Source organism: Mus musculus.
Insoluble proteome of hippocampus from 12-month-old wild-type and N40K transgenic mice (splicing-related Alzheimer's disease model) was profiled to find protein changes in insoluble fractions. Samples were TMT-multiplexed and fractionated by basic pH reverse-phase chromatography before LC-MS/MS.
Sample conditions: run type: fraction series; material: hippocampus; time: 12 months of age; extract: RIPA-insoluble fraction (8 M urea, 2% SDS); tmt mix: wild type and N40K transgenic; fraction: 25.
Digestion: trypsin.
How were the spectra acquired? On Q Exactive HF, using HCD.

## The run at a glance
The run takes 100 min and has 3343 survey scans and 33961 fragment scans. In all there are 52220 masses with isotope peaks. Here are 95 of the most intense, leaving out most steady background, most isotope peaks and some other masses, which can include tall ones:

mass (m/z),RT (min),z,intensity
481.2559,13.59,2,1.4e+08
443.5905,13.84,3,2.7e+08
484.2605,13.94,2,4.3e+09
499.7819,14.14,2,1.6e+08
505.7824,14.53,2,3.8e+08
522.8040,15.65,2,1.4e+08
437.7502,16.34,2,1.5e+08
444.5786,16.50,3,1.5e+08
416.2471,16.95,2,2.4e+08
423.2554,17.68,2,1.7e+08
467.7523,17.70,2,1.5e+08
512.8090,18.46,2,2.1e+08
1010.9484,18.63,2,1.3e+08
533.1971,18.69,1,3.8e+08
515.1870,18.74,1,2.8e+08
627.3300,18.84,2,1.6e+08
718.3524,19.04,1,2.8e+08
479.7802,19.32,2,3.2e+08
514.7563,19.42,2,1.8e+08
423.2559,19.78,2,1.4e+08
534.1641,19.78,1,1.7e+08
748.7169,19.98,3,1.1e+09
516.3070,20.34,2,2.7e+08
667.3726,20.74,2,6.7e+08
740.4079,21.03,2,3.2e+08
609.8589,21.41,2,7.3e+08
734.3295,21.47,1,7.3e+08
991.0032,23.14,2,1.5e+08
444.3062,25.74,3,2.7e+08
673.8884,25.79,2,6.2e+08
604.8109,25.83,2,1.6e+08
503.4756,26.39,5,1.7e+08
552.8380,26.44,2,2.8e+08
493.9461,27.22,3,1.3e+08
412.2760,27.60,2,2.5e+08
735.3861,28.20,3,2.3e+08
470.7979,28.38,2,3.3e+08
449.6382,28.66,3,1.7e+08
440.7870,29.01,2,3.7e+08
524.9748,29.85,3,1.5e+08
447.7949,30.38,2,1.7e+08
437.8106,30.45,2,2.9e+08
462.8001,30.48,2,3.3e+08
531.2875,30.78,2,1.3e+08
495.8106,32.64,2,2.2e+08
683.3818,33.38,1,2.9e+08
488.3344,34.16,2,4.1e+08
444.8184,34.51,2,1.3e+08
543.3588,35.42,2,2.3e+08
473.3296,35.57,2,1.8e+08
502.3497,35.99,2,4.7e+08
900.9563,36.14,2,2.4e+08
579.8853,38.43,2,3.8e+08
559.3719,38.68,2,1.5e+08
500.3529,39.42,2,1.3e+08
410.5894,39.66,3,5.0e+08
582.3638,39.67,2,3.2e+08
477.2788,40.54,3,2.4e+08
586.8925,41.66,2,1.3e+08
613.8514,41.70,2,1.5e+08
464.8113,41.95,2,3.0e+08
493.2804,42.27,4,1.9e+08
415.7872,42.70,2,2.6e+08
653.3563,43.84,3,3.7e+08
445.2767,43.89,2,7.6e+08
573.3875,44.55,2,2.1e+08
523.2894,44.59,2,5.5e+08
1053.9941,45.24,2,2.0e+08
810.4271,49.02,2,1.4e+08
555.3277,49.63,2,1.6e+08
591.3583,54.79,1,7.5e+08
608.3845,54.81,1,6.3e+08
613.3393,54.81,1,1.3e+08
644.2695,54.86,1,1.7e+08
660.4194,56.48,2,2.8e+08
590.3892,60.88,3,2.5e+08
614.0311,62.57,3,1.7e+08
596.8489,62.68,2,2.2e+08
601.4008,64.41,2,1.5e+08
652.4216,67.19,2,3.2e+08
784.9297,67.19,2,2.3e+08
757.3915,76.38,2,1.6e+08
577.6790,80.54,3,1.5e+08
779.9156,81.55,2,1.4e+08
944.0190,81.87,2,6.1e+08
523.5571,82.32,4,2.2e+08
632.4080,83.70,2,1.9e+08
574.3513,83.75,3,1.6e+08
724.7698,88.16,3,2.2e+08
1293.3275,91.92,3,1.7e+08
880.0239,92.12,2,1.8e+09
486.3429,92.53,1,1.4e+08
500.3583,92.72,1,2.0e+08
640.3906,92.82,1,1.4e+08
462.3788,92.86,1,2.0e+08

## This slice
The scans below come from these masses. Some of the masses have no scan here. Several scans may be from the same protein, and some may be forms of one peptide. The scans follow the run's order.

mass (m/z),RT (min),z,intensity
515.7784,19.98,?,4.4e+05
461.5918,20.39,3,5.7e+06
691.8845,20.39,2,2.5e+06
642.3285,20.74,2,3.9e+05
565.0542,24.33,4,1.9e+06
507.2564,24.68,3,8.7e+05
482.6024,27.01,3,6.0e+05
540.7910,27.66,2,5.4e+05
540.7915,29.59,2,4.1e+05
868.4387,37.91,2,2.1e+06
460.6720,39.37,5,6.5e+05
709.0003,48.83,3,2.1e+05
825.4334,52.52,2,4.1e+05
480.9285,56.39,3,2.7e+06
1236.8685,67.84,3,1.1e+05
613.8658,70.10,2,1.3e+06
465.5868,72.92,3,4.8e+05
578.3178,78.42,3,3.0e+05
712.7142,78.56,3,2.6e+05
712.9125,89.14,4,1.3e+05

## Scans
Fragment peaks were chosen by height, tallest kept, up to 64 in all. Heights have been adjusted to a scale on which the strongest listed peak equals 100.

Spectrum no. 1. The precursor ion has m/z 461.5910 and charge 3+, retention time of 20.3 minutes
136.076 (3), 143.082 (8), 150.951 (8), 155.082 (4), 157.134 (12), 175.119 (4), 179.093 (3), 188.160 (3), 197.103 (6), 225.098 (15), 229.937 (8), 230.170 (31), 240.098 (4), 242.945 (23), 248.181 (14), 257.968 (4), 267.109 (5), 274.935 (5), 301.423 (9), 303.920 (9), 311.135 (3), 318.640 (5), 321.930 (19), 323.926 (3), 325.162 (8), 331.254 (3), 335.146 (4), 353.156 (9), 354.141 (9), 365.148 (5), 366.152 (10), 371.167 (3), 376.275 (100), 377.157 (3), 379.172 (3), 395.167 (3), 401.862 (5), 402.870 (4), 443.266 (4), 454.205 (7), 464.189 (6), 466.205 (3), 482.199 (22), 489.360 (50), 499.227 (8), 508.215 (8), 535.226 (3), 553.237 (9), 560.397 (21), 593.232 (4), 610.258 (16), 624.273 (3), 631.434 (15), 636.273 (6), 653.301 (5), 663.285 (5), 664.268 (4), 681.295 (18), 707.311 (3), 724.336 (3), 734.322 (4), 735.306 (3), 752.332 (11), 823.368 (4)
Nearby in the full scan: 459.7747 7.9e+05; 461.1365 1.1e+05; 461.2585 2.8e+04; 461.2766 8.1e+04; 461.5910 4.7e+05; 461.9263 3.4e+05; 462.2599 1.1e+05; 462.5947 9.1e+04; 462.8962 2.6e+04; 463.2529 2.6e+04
Rank 1: GASHEQAAAALK[TMT6plex] [firm, 99%]
From: Disks large homolog 2 (Dlg2, Q91XM9)
Peak assignments:
m/z 376.275: y1
m/z 489.360: y2
m/z 560.397: y3
m/z 631.434: y4
m/z 353.156: b4
m/z 482.199: b5
m/z 610.258: b6
m/z 681.295: b7
m/z 752.332: b8
m/z 823.368: b9
m/z 335.146: b4-H2O
m/z 464.189: b5-H2O
m/z 593.232: b6-NH3
m/z 663.285: b7-H2O
m/z 664.268: b7-NH3
m/z 734.322: b8-H2O
m/z 735.306: b8-NH3
m/z 325.162: a4
m/z 454.205: a5
m/z 653.301: a7
m/z 724.336: a8
m/z 143.082: AA internal
m/z 197.103: SH-CO internal
m/z 225.098: SH internal
m/z 267.109: HE internal
m/z 354.141: SHE internal
m/z 377.157: HEQ-H2O internal
m/z 395.167: HEQ internal
m/z 466.205: HEQA internal
m/z 230.170: intact tag

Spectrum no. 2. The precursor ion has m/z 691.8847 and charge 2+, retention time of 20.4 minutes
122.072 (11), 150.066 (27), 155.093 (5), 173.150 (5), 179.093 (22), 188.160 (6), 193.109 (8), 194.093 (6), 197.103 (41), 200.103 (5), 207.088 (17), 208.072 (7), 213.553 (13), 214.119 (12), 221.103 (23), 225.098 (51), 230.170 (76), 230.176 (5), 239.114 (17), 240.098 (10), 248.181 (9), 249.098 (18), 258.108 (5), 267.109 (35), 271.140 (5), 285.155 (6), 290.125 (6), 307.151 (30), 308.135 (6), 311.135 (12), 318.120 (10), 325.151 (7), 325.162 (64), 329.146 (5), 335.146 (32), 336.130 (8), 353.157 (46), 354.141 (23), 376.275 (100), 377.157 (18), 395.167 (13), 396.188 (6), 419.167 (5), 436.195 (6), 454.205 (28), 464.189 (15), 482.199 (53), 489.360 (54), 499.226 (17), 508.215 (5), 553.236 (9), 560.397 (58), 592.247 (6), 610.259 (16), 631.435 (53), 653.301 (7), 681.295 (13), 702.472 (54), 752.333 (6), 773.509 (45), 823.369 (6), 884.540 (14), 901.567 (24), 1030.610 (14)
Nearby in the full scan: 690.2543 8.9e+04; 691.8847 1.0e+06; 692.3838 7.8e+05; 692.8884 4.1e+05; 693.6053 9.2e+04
The same neutral mass as scan 1, in a different charge state and at about the same time. Recurring here: scan 1's b6, b7, b8, b9, y1, y2, y3 and y4.
Rank 1: GASHEQAAAALK[TMT6plex] [firm, 99%]
From: Disks large homolog 2 (Dlg2, Q91XM9)
Peak assignments:
m/z 376.275: y1
m/z 489.360: y2
m/z 560.397: y3
m/z 631.435: y4
m/z 702.472: y5
m/z 773.509: y6
m/z 901.567: y7
m/z 1030.610: y8
m/z 353.157: b4
m/z 482.199: b5
m/z 610.259: b6
m/z 681.295: b7
m/z 752.333: b8
m/z 823.369: b9
m/z 884.540: y7-NH3
m/z 335.146: b4-H2O
m/z 464.189: b5-H2O
m/z 592.247: b6-H2O
m/z 325.162: a4
m/z 454.205: a5
m/z 653.301: a7
m/z 197.103: SH-CO internal
m/z 200.103: QA internal
m/z 207.088: SH-H2O internal
m/z 214.119: AAA internal
m/z 225.098: SH internal
m/z 239.114: HE-CO internal
m/z 240.098: EQ-H2O internal
m/z 249.098: HE-H2O internal
m/z 258.108: EQ internal
m/z 267.109: HE internal
m/z 271.140: QAA internal
m/z 285.155: AAAA internal
m/z 311.135: EQA-H2O internal
m/z 329.146: EQA internal
m/z 336.130: SHE-H2O internal
m/z 354.141: SHE internal
m/z 377.157: HEQ-H2O internal
m/z 395.167: HEQ internal
m/z 230.170: intact tag

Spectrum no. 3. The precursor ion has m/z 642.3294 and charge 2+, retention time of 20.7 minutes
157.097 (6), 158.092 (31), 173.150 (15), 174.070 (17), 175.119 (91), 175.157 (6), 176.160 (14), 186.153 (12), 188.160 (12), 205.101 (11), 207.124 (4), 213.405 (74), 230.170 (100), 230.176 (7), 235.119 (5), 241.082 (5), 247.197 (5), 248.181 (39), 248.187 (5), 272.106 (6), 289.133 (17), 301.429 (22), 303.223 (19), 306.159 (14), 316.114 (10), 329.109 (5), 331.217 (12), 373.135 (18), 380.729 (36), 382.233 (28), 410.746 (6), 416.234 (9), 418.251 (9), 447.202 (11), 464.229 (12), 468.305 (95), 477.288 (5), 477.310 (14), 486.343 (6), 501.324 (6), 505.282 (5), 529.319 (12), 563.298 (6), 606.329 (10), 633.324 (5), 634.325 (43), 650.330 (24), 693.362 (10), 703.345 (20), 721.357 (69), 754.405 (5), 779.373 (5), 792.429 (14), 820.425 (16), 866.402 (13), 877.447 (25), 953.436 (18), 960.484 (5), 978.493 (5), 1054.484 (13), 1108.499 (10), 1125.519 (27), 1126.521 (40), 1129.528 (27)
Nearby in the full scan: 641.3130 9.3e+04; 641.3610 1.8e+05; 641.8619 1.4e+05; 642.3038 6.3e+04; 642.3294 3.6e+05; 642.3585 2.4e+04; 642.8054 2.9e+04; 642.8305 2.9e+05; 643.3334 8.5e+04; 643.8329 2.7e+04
Rank 1: [TMT6plex]-TSSESVGTMR [firm, 99%]
From: Serine/threonine-protein kinase 3 (Stk3, Q9JI10)
Peak assignments:
m/z 175.119: y1
m/z 306.159: y2
m/z 464.229: y4
m/z 563.298: y5
m/z 650.330: y6
m/z 779.373: y7
m/z 866.402: y8
m/z 953.436: y9
m/z 331.217: b1
m/z 418.251: b2
m/z 505.282: b3
m/z 634.325: b4
m/z 721.357: b5
m/z 820.425: b6
m/z 877.447: b7
m/z 978.493: b8
m/z 158.092: y1-NH3
m/z 289.133: y2-NH3
m/z 447.202: y4-NH3
m/z 703.345: b5-H2O
m/z 960.484: b8-H2O
m/z 303.223: a1
m/z 477.288: a3
m/z 606.329: a4
m/z 693.362: a5
m/z 792.429: a6
m/z 633.324: prec-H2O^2+
m/z 230.170: intact tag

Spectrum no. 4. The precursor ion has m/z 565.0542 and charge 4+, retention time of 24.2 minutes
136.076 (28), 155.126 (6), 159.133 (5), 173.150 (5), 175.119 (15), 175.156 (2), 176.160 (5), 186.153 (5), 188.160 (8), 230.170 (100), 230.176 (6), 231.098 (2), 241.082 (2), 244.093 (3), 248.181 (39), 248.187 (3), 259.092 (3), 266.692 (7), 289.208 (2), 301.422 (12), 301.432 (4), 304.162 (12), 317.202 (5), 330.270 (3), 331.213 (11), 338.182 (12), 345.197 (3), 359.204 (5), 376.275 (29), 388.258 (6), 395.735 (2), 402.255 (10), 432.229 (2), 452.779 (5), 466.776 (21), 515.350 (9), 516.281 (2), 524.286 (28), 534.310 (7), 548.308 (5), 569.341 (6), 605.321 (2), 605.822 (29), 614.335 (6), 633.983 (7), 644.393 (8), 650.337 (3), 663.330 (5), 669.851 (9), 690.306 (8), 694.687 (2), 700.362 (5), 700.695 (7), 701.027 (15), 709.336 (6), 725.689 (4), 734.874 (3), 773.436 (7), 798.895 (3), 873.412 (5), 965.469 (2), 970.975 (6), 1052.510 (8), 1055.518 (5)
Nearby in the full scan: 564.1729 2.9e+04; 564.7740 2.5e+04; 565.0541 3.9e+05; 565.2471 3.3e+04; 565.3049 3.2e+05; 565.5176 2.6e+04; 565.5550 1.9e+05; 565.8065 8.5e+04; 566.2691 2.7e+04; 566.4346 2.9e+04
Rank 1: [TMT6plex]-SK[TMT6plex]EEYDQEEERK[TMT6plex] [firm, 99%]
From: Cilia- and flagella-associated protein 36 (Cfap36, Q8C6E0)
Peak assignments:
m/z 376.275: y1
m/z 266.692: y2^2+
m/z 331.213: y3^2+
m/z 395.735: y4^2+
m/z 524.286: y6^2+
m/z 663.330: y8^2+
m/z 317.202: b1
m/z 402.255: b3^2+
m/z 466.776: b4^2+
m/z 548.308: b5^2+
m/z 605.822: b6^2+
m/z 669.851: b7^2+
m/z 798.895: b9^2+
m/z 515.350: y2-NH3
m/z 644.393: y3-NH3
m/z 773.436: y4-NH3
m/z 289.208: a1
m/z 136.076: immonium Y
m/z 230.170: intact tag

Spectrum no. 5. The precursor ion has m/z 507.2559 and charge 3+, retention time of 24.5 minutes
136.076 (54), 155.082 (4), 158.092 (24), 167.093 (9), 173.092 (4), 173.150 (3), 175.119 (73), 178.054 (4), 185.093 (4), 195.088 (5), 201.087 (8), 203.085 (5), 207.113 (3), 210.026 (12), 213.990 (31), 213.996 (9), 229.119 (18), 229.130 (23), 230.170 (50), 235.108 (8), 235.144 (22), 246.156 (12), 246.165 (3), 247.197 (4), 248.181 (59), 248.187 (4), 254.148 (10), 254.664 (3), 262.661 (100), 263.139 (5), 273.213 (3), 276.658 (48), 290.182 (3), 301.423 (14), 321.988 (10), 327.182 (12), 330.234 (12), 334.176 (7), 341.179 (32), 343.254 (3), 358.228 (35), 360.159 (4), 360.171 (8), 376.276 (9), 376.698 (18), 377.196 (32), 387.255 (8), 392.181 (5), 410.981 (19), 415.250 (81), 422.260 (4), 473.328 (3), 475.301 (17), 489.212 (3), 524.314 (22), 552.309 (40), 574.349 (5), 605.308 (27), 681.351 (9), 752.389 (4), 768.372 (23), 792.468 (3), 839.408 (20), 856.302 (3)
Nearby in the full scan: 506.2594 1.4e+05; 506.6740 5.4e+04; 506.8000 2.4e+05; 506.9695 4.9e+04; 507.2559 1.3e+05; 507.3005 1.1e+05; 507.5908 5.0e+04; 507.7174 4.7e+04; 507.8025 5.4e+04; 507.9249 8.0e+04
Rank 1: [TMT6plex]-QGHEAYVEMAR [firm, 99%]
From: PH-interacting protein (Phip, Q8VDD9)
Peak assignments:
m/z 175.119: y1
m/z 246.156: y2
m/z 377.196: y3
m/z 605.308: y5
m/z 768.372: y6
m/z 839.408: y7
m/z 358.228: b1
m/z 415.250: b2
m/z 552.309: b3
m/z 276.658: b3^2+
m/z 681.351: b4
m/z 341.179: b4^2+
m/z 752.389: b5
m/z 376.698: b5^2+
m/z 158.092: y1-NH3
m/z 229.130: y2-NH3
m/z 360.171: y3-NH3
m/z 489.212: y4-NH3
m/z 330.234: a1
m/z 387.255: a2
m/z 524.314: a3
m/z 167.093: GH-CO internal
m/z 173.092: EA-CO internal
m/z 195.088: GH internal
m/z 201.087: EA internal
m/z 203.085: MA internal
m/z 207.113: AY-CO internal
m/z 229.119: VE internal
m/z 235.108: AY internal
m/z 235.144: YV-CO internal
m/z 263.139: YV internal
m/z 334.176: AYV internal
m/z 360.159: VEM internal
m/z 392.181: YVE internal
m/z 136.076: immonium Y
m/z 230.170: intact tag

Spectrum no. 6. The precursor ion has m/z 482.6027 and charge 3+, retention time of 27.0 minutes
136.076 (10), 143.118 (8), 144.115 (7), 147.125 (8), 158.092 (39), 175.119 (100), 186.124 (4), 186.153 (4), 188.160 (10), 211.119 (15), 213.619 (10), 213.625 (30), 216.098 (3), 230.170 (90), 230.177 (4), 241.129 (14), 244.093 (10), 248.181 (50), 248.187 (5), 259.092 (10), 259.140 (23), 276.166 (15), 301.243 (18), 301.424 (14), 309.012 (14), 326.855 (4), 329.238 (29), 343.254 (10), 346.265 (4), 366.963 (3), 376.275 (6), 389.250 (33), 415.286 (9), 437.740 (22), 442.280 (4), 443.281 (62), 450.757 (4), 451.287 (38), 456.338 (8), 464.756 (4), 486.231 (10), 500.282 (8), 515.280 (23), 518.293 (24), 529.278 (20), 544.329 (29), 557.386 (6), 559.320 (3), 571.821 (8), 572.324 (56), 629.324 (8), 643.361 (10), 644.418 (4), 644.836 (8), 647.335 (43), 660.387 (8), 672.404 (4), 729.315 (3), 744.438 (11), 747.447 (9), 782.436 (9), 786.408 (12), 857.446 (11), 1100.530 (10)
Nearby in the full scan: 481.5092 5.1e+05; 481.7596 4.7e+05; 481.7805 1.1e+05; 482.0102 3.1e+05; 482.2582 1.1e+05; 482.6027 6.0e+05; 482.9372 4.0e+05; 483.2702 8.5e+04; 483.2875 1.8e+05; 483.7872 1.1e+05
Rank 1: [TMT6plex]-VNEAREELTR [firm, 99%]
From: ADP-ribosylation factor 2 (Arf2, Q8BSL7)
Peak assignments:
m/z 175.119: y1
m/z 276.166: y2
m/z 389.250: y3
m/z 518.293: y4
m/z 647.335: y5
m/z 437.740: y7^2+
m/z 329.238: b1
m/z 443.281: b2
m/z 572.324: b3
m/z 643.361: b4
m/z 464.756: b6^2+
m/z 529.278: b7^2+
m/z 158.092: y1-NH3
m/z 259.140: y2-NH3
m/z 186.124: y3-H2O^2+
m/z 500.282: y4-H2O
m/z 629.324: y5-H2O
m/z 786.408: y6-NH3
m/z 857.446: y7-NH3
m/z 1100.530: y9-NH3
m/z 782.436: b5-NH3
m/z 301.243: a1
m/z 415.286: a2
m/z 544.329: a3
m/z 216.098: NE-CO internal
m/z 244.093: NE internal
m/z 259.092: EE internal
m/z 486.231: EARE internal
m/z 230.170: intact tag

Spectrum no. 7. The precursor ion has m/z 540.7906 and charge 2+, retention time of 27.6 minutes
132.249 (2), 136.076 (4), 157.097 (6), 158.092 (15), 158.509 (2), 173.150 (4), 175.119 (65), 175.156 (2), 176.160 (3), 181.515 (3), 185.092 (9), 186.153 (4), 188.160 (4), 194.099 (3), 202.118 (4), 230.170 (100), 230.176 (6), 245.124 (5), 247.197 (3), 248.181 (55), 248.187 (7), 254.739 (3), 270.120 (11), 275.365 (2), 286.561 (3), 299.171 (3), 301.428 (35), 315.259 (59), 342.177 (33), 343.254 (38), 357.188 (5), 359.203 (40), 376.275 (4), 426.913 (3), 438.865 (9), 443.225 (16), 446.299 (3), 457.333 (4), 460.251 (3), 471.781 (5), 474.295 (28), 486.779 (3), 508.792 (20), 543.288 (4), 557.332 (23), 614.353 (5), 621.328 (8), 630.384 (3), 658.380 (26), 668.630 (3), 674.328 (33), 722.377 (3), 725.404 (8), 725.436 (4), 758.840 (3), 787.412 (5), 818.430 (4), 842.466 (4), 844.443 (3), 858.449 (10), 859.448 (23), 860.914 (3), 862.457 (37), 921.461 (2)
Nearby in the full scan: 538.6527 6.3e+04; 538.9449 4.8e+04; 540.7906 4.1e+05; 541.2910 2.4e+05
Rank 1: [TMT6plex]-IMM[Oxidation]TPSR [good, 95%]
From: Immunoglobulin superfamily member 21 (Igsf21, Q7TNR6)
Peak assignments:
m/z 175.119: y1
m/z 359.203: y3
m/z 460.251: y4
m/z 343.254: b1
m/z 474.295: b2
m/z 621.328: b3
m/z 722.377: b4
m/z 158.092: y1-NH3
m/z 245.124: y2-NH3
m/z 342.177: y3-NH3
m/z 443.225: y4-NH3
m/z 543.288: y5-CH4SO
m/z 674.328: y6-CH4SO
m/z 557.332: b3-CH4SO
m/z 658.380: b4-CH4SO
m/z 842.466: b6-CH4SO
m/z 315.259: a1
m/z 446.299: a2
m/z 508.792: prec-CH4SO^2+
m/z 230.170: intact tag

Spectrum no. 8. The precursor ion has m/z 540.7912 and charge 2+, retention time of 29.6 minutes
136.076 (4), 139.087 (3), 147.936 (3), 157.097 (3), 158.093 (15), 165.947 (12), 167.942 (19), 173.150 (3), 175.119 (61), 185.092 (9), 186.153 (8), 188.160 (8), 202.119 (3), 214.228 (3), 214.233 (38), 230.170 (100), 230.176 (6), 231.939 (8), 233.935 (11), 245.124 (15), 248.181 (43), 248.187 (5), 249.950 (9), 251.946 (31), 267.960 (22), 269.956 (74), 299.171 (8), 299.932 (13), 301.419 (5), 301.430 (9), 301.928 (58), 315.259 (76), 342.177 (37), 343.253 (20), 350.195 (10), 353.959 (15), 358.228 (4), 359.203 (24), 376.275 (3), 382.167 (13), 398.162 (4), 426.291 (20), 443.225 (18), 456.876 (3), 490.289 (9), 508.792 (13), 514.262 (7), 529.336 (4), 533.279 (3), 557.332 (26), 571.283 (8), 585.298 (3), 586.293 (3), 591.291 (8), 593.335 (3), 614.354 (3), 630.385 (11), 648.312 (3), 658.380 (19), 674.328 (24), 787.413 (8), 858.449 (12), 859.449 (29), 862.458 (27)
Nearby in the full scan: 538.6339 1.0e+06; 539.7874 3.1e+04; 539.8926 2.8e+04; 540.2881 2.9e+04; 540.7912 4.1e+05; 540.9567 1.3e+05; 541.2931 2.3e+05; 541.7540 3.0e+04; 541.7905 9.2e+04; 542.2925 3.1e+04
The same precursor as scan 7, but 2 min later. A modification may sit on another residue here, which would move the fragments between the two sites. Shared peaks include scan 7's b1, y1 and y3.
Rank 1: [TMT6plex]-IM[Oxidation]MTPSR [good, 95%]
From: Immunoglobulin superfamily member 21 (Igsf21, Q7TNR6)
Peak assignments:
m/z 175.119: y1
m/z 359.203: y3
m/z 591.291: y5
m/z 343.253: b1
m/z 490.289: b2
m/z 158.093: y1-NH3
m/z 245.124: y2-NH3
m/z 342.177: y3-NH3
m/z 443.225: y4-NH3
m/z 674.328: y6-CH4SO
m/z 426.291: b2-CH4SO
m/z 557.332: b3-CH4SO
m/z 658.380: b4-CH4SO
m/z 315.259: a1
m/z 593.335: a3
m/z 508.792: prec-CH4SO^2+
m/z 230.170: intact tag

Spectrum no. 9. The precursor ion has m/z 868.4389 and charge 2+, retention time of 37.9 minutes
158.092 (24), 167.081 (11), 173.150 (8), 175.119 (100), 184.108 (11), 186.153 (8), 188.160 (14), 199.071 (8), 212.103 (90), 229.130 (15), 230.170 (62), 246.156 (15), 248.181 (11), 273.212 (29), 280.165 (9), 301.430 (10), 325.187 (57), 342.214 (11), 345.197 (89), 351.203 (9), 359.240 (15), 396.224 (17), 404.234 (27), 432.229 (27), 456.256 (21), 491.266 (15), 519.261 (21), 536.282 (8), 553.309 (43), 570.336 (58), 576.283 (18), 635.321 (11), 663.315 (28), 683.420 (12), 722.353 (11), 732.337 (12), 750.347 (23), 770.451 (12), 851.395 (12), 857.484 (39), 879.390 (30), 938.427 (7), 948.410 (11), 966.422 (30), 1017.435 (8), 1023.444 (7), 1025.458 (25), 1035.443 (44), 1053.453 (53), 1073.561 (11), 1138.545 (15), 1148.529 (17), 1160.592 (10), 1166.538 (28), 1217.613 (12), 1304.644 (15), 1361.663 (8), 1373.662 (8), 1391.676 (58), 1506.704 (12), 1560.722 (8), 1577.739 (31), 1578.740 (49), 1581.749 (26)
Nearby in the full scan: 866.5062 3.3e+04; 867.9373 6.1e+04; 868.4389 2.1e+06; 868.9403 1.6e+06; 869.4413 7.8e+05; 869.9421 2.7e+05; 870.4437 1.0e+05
Rank 1: [TMT6plex]-N[Deamidated]SSGSSESSLPNLAR [firm, 99%]
From: AP2-associated protein kinase 1 (Aak1, Q3UHJ0)
Peak assignments:
m/z 175.119: y1
m/z 246.156: y2
m/z 359.240: y3
m/z 570.336: y5
m/z 683.420: y6
m/z 770.451: y7
m/z 857.484: y8
m/z 1073.561: y10
m/z 1160.592: y11
m/z 1217.613: y12
m/z 1304.644: y13
m/z 1391.676: y14
m/z 345.197: b1
m/z 432.229: b2
m/z 519.261: b3
m/z 576.283: b4
m/z 663.315: b5
m/z 750.347: b6
m/z 879.390: b7
m/z 966.422: b8
m/z 1053.453: b9
m/z 1166.538: b10
m/z 158.092: y1-NH3
m/z 229.130: y2-NH3
m/z 342.214: y3-NH3
m/z 456.256: y4-NH3
m/z 553.309: y5-NH3
m/z 1373.662: y14-H2O
m/z 732.337: b6-H2O
m/z 948.410: b8-H2O
m/z 1035.443: b9-H2O
m/z 1148.529: b10-H2O
m/z 404.234: a2
m/z 491.266: a3
m/z 635.321: a5
m/z 722.353: a6
m/z 851.395: a7
m/z 938.427: a8
m/z 1025.458: a9
m/z 1138.545: a10
m/z 184.108: PN-CO internal
m/z 212.103: PN internal
m/z 325.187: LPN internal
m/z 396.224: PNLA internal
m/z 230.170: intact tag

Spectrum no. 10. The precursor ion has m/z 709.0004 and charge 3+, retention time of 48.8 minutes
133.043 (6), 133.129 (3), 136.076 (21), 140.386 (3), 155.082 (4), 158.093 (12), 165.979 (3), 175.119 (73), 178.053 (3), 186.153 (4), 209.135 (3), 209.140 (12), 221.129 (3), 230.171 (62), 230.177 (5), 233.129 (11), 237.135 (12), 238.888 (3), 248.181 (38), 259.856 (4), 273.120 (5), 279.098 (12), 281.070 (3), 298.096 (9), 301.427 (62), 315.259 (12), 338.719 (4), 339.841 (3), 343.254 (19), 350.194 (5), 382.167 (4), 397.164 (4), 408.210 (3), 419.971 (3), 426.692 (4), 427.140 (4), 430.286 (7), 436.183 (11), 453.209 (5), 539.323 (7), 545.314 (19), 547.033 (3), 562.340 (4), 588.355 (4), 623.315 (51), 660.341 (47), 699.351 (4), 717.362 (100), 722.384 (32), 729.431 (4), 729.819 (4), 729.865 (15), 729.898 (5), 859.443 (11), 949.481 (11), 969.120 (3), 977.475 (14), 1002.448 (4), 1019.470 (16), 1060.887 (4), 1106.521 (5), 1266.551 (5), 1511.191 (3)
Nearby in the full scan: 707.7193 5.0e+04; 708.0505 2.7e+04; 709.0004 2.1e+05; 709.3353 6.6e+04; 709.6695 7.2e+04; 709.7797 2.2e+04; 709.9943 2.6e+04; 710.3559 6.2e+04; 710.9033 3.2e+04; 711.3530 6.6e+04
Rank 1: [TMT6plex]-ISDN[Deamidated]GPYEC[Carbamidomethyl]HVGIYDR [firm, 99%]
From: Immunoglobulin superfamily member 21 (Igsf21, Q7TNR6)
Peak assignments:
m/z 175.119: y1
m/z 453.209: y3
m/z 623.315: y5
m/z 722.384: y6
m/z 859.443: y7
m/z 1019.470: y8
m/z 343.254: b1
m/z 430.286: b2
m/z 545.314: b3
m/z 660.341: b4
m/z 717.362: b5
m/z 977.475: b7
m/z 1106.521: b8
m/z 1266.551: b9
m/z 158.093: y1-NH3
m/z 273.120: y2-NH3
m/z 436.183: y3-NH3
m/z 1002.448: y8-NH3
m/z 699.351: b5-H2O
m/z 315.259: a1
m/z 949.481: a7
m/z 155.082: GP internal
m/z 209.140: HV-CO internal
m/z 237.135: HV internal
m/z 279.098: YD internal
m/z 298.096: C[Carbamidomethyl]H internal
m/z 397.164: C[Carbamidomethyl]HV internal
m/z 427.140: EC[Carbamidomethyl]H internal
m/z 133.043: immonium C(cam)
m/z 136.076: immonium Y
m/z 230.171: intact tag

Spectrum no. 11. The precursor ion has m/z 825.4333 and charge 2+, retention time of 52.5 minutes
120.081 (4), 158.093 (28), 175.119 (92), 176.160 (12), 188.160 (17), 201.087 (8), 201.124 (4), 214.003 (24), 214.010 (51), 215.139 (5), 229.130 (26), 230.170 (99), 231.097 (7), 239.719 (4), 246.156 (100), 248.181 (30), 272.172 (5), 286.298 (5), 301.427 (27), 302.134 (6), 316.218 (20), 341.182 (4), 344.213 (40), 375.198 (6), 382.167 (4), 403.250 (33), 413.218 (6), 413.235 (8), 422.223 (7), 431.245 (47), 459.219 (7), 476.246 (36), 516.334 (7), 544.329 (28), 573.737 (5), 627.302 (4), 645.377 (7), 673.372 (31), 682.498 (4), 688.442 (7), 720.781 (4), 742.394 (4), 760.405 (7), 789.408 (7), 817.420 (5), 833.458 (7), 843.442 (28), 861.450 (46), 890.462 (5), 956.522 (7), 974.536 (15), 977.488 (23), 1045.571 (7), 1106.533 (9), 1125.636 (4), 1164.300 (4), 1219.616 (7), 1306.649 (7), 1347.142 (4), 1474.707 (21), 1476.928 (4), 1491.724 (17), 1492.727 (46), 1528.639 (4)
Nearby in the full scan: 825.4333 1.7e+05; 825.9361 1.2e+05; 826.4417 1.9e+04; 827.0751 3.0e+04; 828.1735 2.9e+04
Rank 1: [TMT6plex]-NSLESTLAETEAR [firm, 99%]
From: Keratin, type I cuticular Ha6 (Krt36, B1AQ75) (or a close relative), a common contaminant
Peak assignments:
m/z 175.119: y1
m/z 246.156: y2
m/z 375.198: y3
m/z 476.246: y4
m/z 789.408: y7
m/z 890.462: y8
m/z 977.488: y9
m/z 1106.533: y10
m/z 1219.616: y11
m/z 1306.649: y12
m/z 344.213: b1
m/z 431.245: b2
m/z 544.329: b3
m/z 673.372: b4
m/z 760.405: b5
m/z 861.450: b6
m/z 974.536: b7
m/z 1045.571: b8
m/z 158.093: y1-NH3
m/z 229.130: y2-NH3
m/z 459.219: y4-NH3
m/z 413.235: b2-H2O
m/z 742.394: b5-H2O
m/z 843.442: b6-H2O
m/z 956.522: b7-H2O
m/z 316.218: a1
m/z 403.250: a2
m/z 516.334: a3
m/z 645.377: a4
m/z 833.458: a6
m/z 201.087: AE internal
m/z 201.124: SL internal
m/z 215.139: TL internal
m/z 231.097: ET internal
m/z 302.134: AET internal
m/z 230.170: intact tag

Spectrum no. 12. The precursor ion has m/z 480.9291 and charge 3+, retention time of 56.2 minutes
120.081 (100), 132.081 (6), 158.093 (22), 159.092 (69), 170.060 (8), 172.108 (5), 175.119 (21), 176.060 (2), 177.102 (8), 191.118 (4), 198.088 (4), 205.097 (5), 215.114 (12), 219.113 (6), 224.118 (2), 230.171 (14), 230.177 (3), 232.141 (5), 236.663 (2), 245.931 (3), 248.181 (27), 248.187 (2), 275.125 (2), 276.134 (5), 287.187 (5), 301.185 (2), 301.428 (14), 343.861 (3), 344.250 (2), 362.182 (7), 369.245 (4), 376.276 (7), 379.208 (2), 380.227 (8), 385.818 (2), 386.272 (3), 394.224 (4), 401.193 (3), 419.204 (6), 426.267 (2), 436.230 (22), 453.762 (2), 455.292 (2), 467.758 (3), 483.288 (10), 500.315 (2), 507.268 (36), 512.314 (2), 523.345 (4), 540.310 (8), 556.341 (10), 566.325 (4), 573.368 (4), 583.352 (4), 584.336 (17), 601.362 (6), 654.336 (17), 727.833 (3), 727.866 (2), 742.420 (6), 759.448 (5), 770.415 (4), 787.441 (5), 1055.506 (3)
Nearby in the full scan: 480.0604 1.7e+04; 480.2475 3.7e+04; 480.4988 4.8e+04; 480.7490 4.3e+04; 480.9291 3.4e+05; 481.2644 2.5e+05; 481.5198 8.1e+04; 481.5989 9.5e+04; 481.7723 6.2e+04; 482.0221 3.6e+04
Rank 1: [TMT6plex]-RGGTWFAGFGR [firm, 99%]
From: NADH dehydrogenase [ubiquinone] flavoprotein 1, mitochondrial (Ndufv1, Q91YT0)
Peak assignments:
m/z 175.119: y1
m/z 232.141: y2
m/z 379.208: y3
m/z 436.230: y4
m/z 507.268: y5
m/z 654.336: y6
m/z 1055.506: y10
m/z 386.272: b1
m/z 500.315: b3
m/z 601.362: b4
m/z 301.185: b4^2+
m/z 787.441: b5
m/z 394.224: b5^2+
m/z 467.758: b6^2+
m/z 158.093: y1-NH3
m/z 215.114: y2-NH3
m/z 362.182: y3-NH3
m/z 419.204: y4-NH3
m/z 426.267: b2-NH3
m/z 483.288: b3-NH3
m/z 583.352: b4-H2O
m/z 584.336: b4-NH3
m/z 770.415: b5-NH3
m/z 573.368: a4
m/z 759.448: a5
m/z 177.102: GF-CO internal
m/z 191.118: FA-CO internal
m/z 205.097: GF internal
m/z 219.113: FA internal
m/z 276.134: FAG internal
m/z 120.081: immonium F
m/z 159.092: immonium W
m/z 230.171: intact tag

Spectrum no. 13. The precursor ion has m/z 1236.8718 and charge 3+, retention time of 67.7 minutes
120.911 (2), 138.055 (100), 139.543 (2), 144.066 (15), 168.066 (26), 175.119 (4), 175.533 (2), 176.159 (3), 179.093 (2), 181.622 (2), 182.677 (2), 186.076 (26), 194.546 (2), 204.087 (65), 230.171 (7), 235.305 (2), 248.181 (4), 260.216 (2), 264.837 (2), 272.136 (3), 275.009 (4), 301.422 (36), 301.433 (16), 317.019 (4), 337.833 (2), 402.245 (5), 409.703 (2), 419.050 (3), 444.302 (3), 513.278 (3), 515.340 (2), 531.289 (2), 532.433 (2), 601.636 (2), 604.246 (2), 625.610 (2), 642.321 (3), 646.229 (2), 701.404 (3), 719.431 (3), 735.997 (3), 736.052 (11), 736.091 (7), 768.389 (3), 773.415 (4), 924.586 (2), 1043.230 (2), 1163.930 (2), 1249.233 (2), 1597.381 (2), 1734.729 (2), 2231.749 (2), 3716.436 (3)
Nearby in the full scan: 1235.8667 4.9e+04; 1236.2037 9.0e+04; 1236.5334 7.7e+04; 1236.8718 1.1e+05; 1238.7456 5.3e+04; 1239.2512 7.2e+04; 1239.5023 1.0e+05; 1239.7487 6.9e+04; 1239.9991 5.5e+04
Rank 1: unknown

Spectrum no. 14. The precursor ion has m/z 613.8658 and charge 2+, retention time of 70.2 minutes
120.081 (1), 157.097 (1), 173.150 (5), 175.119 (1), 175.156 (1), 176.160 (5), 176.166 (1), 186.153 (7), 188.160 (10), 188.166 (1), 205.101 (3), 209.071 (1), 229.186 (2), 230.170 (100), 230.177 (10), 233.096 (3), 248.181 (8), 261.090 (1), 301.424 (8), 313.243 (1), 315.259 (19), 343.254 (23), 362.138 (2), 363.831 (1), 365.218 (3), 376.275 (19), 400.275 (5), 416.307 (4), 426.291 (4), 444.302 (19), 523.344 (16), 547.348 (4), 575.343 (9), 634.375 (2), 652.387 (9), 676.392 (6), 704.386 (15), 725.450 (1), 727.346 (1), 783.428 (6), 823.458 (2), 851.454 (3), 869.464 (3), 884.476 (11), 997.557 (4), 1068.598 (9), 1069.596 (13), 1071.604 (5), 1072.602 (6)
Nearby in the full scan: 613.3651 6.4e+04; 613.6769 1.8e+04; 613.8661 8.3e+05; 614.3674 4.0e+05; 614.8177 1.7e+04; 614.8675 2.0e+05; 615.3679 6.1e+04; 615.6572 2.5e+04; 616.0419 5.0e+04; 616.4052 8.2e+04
Rank 1: no reliable match

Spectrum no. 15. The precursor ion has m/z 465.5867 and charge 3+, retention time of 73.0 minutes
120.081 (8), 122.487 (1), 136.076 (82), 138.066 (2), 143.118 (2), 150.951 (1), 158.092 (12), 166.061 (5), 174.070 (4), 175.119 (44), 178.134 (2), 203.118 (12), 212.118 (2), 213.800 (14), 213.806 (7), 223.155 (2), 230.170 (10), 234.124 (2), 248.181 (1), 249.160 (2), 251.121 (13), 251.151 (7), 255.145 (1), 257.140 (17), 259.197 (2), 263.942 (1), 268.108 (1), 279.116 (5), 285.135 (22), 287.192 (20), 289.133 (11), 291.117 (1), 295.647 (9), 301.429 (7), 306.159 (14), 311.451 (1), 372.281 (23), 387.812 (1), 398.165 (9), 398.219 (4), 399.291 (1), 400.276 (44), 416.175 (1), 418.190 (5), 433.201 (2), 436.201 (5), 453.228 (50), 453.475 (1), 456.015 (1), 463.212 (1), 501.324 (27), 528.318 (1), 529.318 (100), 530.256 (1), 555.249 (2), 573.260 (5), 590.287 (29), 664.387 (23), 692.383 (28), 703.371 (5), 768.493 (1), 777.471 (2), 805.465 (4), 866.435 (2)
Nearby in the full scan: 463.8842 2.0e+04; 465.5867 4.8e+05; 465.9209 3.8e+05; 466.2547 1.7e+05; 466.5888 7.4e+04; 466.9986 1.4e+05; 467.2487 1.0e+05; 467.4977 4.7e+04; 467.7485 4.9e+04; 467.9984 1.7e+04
Rank 1: [TMT6plex]-GLEYLHFMR [firm, 99%]
From: Serine/threonine-protein kinase 3 (Stk3, Q9JI10) (or a close relative)
Peak assignments:
m/z 175.119: y1
m/z 306.159: y2
m/z 453.228: y3
m/z 590.287: y4
m/z 295.647: y4^2+
m/z 703.371: y5
m/z 866.435: y6
m/z 287.192: b1
m/z 400.276: b2
m/z 529.318: b3
m/z 692.383: b4
m/z 805.465: b5
m/z 158.092: y1-NH3
m/z 289.133: y2-NH3
m/z 436.201: y3-NH3
m/z 573.260: y4-NH3
m/z 259.197: a1
m/z 372.281: a2
m/z 501.324: a3
m/z 664.387: a4
m/z 777.471: a5
m/z 223.155: LH-CO internal
m/z 251.121: FM-CO internal
m/z 251.151: LH internal
m/z 257.140: HF-CO internal
m/z 279.116: FM internal
m/z 285.135: HF internal
m/z 398.219: LHF internal
m/z 416.175: HFM internal
m/z 120.081: immonium F
m/z 136.076: immonium Y
m/z 230.170: intact tag

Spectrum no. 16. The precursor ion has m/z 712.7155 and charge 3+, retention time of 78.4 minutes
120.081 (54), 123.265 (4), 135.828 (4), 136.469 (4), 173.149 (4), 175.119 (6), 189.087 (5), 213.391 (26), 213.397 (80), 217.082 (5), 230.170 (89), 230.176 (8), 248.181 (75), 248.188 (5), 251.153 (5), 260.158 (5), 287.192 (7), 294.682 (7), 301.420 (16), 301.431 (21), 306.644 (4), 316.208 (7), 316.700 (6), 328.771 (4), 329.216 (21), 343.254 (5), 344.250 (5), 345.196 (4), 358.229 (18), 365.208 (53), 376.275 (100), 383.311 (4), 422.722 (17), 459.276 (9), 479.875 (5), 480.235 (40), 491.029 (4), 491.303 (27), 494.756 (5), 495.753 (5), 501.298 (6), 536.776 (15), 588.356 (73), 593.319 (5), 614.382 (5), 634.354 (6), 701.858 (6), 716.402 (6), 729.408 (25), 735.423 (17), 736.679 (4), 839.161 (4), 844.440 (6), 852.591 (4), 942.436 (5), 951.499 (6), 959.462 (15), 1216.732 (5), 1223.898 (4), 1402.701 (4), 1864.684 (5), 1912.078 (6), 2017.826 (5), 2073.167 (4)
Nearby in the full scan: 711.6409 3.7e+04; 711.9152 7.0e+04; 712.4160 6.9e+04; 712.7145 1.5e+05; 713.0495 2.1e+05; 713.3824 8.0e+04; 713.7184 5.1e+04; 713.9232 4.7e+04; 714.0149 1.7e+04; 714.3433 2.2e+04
Rank 1: [TMT6plex]-DRIN[Deamidated]DDLISEFPDK[TMT6plex] [firm, 99%]
From: Disks large homolog 2 (Dlg2, Q91XM9)
Peak assignments:
m/z 376.275: y1
m/z 491.303: y2
m/z 588.356: y3
m/z 294.682: y3^2+
m/z 735.423: y4
m/z 951.499: y6
m/z 345.196: b1
m/z 501.298: b2
m/z 251.153: b2^2+
m/z 614.382: b3
m/z 729.408: b4
m/z 365.208: b4^2+
m/z 844.440: b5
m/z 422.722: b5^2+
m/z 959.462: b6
m/z 480.235: b6^2+
m/z 536.776: b7^2+
m/z 593.319: b8^2+
m/z 942.436: b6-NH3
m/z 189.087: SE-CO internal
m/z 217.082: SE internal
m/z 120.081: immonium F
m/z 230.170: intact tag

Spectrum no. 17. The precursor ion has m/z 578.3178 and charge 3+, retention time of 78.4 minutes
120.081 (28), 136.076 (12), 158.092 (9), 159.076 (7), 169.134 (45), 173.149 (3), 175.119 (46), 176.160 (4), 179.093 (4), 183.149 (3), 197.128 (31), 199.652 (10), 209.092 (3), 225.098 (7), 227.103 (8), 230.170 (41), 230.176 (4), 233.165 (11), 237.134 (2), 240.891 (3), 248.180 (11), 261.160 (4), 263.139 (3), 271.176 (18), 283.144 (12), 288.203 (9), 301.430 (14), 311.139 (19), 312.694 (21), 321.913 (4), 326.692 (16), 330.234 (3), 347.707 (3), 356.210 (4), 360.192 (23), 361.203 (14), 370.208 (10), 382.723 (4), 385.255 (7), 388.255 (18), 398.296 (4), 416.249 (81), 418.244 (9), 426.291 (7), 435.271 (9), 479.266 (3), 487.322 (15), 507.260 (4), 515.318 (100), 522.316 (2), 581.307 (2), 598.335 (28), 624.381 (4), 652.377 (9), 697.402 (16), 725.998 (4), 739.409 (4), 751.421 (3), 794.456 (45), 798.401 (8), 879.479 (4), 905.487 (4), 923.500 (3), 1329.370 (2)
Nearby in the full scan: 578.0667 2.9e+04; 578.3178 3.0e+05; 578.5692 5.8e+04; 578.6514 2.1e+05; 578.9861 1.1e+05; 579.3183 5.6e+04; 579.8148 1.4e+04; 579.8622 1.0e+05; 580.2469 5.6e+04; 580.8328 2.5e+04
Rank 1: [TMT6plex]-WVHSAEPVYFLR [firm, 99%]
From: Immunoglobulin superfamily member 21 (Igsf21, Q7TNR6)
Peak assignments:
m/z 175.119: y1
m/z 288.203: y2
m/z 435.271: y3
m/z 598.335: y4
m/z 697.402: y5
m/z 794.456: y6
m/z 923.500: y7
m/z 416.249: b1
m/z 515.318: b2
m/z 652.377: b3
m/z 326.692: b3^2+
m/z 739.409: b4
m/z 370.208: b4^2+
m/z 158.092: y1-NH3
m/z 271.176: y2-NH3
m/z 418.244: y3-NH3
m/z 581.307: y4-NH3
m/z 905.487: y7-H2O
m/z 361.203: b4-H2O^2+
m/z 388.255: a1
m/z 487.322: a2
m/z 624.381: a3
m/z 159.076: SA internal
m/z 169.134: PV-CO internal
m/z 197.128: PV internal
m/z 209.092: EP-H2O internal
m/z 225.098: HS internal
m/z 227.103: EP internal
m/z 233.165: FL-CO internal
m/z 237.134: VH internal
m/z 261.160: FL internal
m/z 263.139: VY internal
m/z 283.144: YF-CO internal
m/z 311.139: YF internal
m/z 360.192: PVY internal
m/z 507.260: PVYF internal
m/z 120.081: immonium F
m/z 136.076: immonium Y
m/z 230.170: intact tag

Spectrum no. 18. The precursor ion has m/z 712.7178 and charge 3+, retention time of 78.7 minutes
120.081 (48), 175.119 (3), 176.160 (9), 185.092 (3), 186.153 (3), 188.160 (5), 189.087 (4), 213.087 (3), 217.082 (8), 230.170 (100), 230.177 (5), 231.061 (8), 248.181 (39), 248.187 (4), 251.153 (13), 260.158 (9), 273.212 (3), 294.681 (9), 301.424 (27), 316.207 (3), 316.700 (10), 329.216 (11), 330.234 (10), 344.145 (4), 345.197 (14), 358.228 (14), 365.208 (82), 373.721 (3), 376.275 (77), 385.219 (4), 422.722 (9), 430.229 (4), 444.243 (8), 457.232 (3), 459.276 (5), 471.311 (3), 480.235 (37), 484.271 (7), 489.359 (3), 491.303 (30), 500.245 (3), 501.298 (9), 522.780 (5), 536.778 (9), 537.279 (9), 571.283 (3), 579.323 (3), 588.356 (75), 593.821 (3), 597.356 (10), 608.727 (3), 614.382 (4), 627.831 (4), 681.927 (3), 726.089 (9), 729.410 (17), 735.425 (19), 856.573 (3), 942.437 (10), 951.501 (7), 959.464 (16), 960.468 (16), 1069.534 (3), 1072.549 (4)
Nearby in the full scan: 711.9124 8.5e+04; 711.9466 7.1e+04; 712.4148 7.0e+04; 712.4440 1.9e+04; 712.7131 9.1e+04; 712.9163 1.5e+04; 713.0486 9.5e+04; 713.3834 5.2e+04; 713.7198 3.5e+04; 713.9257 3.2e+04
Same precursor as scan 16 and at about the same time. Shared peaks include that scan's b6^2+, b7^2+, y1, y2, y3, y3^2+, y4 and y6.
Rank 1: [TMT6plex]-DRIN[Deamidated]DDLISEFPDK[TMT6plex] [firm, 99%]
From: Disks large homolog 2 (Dlg2, Q91XM9)
Peak assignments:
m/z 376.275: y1
m/z 491.303: y2
m/z 588.356: y3
m/z 294.681: y3^2+
m/z 735.425: y4
m/z 951.501: y6
m/z 345.197: b1
m/z 501.298: b2
m/z 251.153: b2^2+
m/z 614.382: b3
m/z 729.410: b4
m/z 365.208: b4^2+
m/z 422.722: b5^2+
m/z 959.464: b6
m/z 480.235: b6^2+
m/z 1072.549: b7
m/z 536.778: b7^2+
m/z 484.271: b2-NH3
m/z 597.356: b3-NH3
m/z 942.437: b6-NH3
m/z 627.831: b9-H2O^2+
m/z 185.092: PD-CO internal
m/z 189.087: SE-CO internal
m/z 213.087: PD internal
m/z 217.082: SE internal
m/z 231.061: N[Deamidated]D internal
m/z 344.145: IN[Deamidated]D internal
m/z 385.219: RIN[Deamidated] internal
m/z 457.232: DDLI internal
m/z 500.245: RIN[Deamidated]D internal
m/z 120.081: immonium F
m/z 230.170: intact tag
m/z 537.279: b7^2+ M+1
m/z 960.468: b6 M+1

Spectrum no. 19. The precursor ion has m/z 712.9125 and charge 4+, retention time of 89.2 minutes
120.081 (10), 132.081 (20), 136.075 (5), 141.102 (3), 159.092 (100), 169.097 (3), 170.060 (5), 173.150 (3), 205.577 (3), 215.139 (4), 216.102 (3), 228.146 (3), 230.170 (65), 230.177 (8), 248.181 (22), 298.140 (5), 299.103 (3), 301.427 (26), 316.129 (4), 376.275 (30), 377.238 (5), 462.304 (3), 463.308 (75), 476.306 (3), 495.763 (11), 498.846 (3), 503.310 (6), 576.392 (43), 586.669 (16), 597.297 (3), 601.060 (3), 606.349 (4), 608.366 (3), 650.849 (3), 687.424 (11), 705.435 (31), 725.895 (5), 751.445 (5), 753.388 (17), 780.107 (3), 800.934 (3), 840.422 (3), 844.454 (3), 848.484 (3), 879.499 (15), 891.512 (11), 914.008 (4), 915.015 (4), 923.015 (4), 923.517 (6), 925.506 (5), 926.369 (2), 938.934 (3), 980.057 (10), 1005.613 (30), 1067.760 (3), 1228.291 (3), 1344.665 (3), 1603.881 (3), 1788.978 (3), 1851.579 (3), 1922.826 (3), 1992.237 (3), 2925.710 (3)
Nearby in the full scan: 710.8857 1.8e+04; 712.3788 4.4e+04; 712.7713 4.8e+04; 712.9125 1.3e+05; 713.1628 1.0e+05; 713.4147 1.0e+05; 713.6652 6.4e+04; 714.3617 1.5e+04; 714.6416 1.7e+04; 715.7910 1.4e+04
Rank 1: [TMT6plex]-FVK[TMT6plex]GDARPAEIDSLWEISK[TMT6plex] [firm, 99%]
From: NADH dehydrogenase [ubiquinone] flavoprotein 1, mitochondrial (Ndufv1, Q91YT0)
Peak assignments:
m/z 376.275: y1
m/z 463.308: y2
m/z 576.392: y3
m/z 705.435: y4
m/z 891.512: y5
m/z 377.238: b1
m/z 476.306: b2
m/z 1005.613: b5
m/z 503.310: b5^2+
m/z 879.499: b12^2+
m/z 586.669: b12^3+
m/z 923.015: b13^2+
m/z 687.424: y4-H2O
m/z 608.366: b7-NH3^2+
m/z 914.008: b13-H2O^2+
m/z 141.102: PA-CO internal
m/z 169.097: PA internal
m/z 228.146: AR internal
m/z 298.140: PAE internal
m/z 316.129: WE internal
m/z 120.081: immonium F
m/z 159.092: immonium W
m/z 230.170: intact tag
m/z 923.517: b13^2+ M+1

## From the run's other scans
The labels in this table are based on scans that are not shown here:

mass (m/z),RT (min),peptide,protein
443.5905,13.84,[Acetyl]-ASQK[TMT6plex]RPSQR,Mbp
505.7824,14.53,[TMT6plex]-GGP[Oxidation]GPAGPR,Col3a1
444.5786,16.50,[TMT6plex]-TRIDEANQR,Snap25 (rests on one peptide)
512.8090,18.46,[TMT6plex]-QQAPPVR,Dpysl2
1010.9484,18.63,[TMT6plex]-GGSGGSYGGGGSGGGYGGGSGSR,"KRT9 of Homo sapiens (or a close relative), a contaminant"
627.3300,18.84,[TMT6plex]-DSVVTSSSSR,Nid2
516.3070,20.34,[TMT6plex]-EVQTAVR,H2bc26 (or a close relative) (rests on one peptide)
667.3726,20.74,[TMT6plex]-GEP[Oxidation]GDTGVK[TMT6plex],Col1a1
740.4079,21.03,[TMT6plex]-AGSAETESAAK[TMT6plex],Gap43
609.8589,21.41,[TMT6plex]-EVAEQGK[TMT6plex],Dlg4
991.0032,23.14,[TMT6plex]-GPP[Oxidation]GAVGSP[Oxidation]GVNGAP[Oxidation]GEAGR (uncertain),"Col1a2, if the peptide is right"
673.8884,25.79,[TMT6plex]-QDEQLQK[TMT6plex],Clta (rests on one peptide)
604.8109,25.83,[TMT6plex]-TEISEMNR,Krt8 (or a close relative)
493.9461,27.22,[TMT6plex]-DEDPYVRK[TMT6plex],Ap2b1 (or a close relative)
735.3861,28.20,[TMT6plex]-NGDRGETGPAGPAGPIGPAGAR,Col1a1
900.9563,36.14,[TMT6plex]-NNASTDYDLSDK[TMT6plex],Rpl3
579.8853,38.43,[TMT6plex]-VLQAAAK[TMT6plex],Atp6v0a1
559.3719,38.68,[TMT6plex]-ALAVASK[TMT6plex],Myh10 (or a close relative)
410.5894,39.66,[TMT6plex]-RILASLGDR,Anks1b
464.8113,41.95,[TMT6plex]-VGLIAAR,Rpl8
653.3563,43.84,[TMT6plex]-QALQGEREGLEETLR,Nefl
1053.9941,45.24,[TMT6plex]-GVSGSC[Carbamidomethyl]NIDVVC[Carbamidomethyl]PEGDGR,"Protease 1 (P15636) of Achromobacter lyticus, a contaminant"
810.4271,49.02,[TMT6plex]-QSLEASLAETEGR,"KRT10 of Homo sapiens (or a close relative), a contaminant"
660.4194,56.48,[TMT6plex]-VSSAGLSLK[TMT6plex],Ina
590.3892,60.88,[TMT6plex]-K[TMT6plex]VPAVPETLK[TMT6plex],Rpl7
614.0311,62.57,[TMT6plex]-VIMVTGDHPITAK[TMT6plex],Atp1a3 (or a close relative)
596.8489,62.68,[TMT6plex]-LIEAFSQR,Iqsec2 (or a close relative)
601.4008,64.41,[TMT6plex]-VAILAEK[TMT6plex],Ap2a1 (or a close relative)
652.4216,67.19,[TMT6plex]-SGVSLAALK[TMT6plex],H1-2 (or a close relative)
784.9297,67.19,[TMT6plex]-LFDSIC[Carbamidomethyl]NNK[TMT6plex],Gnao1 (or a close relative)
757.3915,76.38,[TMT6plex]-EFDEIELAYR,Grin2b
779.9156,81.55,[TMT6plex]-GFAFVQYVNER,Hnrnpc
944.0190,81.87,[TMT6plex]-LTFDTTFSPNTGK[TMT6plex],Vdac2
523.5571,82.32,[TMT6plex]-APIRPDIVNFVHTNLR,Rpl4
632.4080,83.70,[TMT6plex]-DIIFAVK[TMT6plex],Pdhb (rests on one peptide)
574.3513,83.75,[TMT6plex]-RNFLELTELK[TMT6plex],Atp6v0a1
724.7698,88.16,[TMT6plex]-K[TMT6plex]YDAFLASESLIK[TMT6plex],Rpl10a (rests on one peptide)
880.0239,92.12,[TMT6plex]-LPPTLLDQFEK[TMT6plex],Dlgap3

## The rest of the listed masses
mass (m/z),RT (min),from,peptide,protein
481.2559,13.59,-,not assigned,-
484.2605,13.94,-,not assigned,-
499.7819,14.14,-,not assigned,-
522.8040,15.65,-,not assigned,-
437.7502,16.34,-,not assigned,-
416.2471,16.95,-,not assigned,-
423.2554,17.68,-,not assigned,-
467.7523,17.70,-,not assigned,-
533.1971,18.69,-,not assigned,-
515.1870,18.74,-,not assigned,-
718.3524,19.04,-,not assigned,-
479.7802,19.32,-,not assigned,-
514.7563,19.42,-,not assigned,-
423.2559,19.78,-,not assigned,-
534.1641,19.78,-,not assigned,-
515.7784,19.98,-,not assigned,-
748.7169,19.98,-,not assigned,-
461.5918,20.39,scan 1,GASHEQAAAALK[TMT6plex],Dlg2
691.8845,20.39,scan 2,GASHEQAAAALK[TMT6plex],Dlg2
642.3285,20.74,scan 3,[TMT6plex]-TSSESVGTMR,Stk3
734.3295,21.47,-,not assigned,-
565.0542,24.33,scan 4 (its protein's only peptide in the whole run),[TMT6plex]-SK[TMT6plex]EEYDQEEERK[TMT6plex],Cfap36 (rests on one peptide)
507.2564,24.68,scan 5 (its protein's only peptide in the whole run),[TMT6plex]-QGHEAYVEMAR,Phip (rests on one peptide)
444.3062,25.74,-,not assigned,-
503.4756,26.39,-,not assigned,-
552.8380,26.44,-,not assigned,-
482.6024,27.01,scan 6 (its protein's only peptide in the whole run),[TMT6plex]-VNEAREELTR,Arf2 (rests on one peptide)
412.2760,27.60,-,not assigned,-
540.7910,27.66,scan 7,[TMT6plex]-IMM[Oxidation]TPSR,Igsf21
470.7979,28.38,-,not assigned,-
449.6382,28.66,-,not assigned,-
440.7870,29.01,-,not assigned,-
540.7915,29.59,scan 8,[TMT6plex]-IM[Oxidation]MTPSR,Igsf21
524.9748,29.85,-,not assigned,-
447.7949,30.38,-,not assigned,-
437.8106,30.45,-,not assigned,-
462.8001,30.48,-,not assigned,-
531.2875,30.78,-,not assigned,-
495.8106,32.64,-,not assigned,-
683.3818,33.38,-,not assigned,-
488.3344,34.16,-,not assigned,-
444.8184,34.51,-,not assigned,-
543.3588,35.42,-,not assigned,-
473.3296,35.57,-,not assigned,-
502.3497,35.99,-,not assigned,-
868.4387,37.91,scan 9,[TMT6plex]-N[Deamidated]SSGSSESSLPNLAR,Aak1
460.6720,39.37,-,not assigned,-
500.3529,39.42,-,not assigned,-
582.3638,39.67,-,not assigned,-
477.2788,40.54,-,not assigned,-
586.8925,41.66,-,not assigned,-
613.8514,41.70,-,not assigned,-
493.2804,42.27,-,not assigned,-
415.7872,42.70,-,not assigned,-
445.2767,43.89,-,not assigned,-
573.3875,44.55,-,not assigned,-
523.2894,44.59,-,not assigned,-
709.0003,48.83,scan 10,[TMT6plex]-ISDN[Deamidated]GPYEC[Carbamidomethyl]HVGIYDR,Igsf21
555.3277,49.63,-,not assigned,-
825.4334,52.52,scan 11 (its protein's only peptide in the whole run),[TMT6plex]-NSLESTLAETEAR,"Krt36 (or a close relative), a contaminant (rests on one peptide)"
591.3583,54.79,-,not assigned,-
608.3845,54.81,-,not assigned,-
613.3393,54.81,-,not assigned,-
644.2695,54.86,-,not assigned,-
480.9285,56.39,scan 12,[TMT6plex]-RGGTWFAGFGR,Ndufv1
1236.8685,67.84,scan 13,not assigned,-
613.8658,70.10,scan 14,not assigned,-
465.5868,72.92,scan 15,[TMT6plex]-GLEYLHFMR,Stk3 (or a close relative)
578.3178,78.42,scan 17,[TMT6plex]-WVHSAEPVYFLR,Igsf21
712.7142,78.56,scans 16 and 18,[TMT6plex]-DRIN[Deamidated]DDLISEFPDK[TMT6plex],Dlg2
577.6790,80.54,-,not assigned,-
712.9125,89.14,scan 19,[TMT6plex]-FVK[TMT6plex]GDARPAEIDSLWEISK[TMT6plex],Ndufv1
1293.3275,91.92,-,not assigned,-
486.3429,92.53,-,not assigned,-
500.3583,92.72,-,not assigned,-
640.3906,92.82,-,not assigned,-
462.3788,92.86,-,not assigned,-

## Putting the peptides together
- Scans 1, 2, 16 and 18: 2 peptides of Disks large homolog 2 (Dlg2, Q91XM9). These scans cover residues 477-488 and 673-686 of its 852 residues.
- Scans 3 and 15: 2 peptides of Serine/threonine-protein kinase 3 (Stk3, Q9JI10). These scans cover residues 133-141 and 329-338 of its 497 residues. 1 of the peptides could also come from a close relative.
- Scans 7, 8, 10 and 17: 3 peptides of Immunoglobulin superfamily member 21 (Igsf21, Q7TNR6). These scans cover residues 108-123, 277-288 and 346-352 of its 468 residues.
- Scans 12 and 19: 2 peptides of NADH dehydrogenase [ubiquinone] flavoprotein 1, mitochondrial (Ndufv1, Q91YT0). These scans cover residues 257-267 and 399-417 of its 464 residues.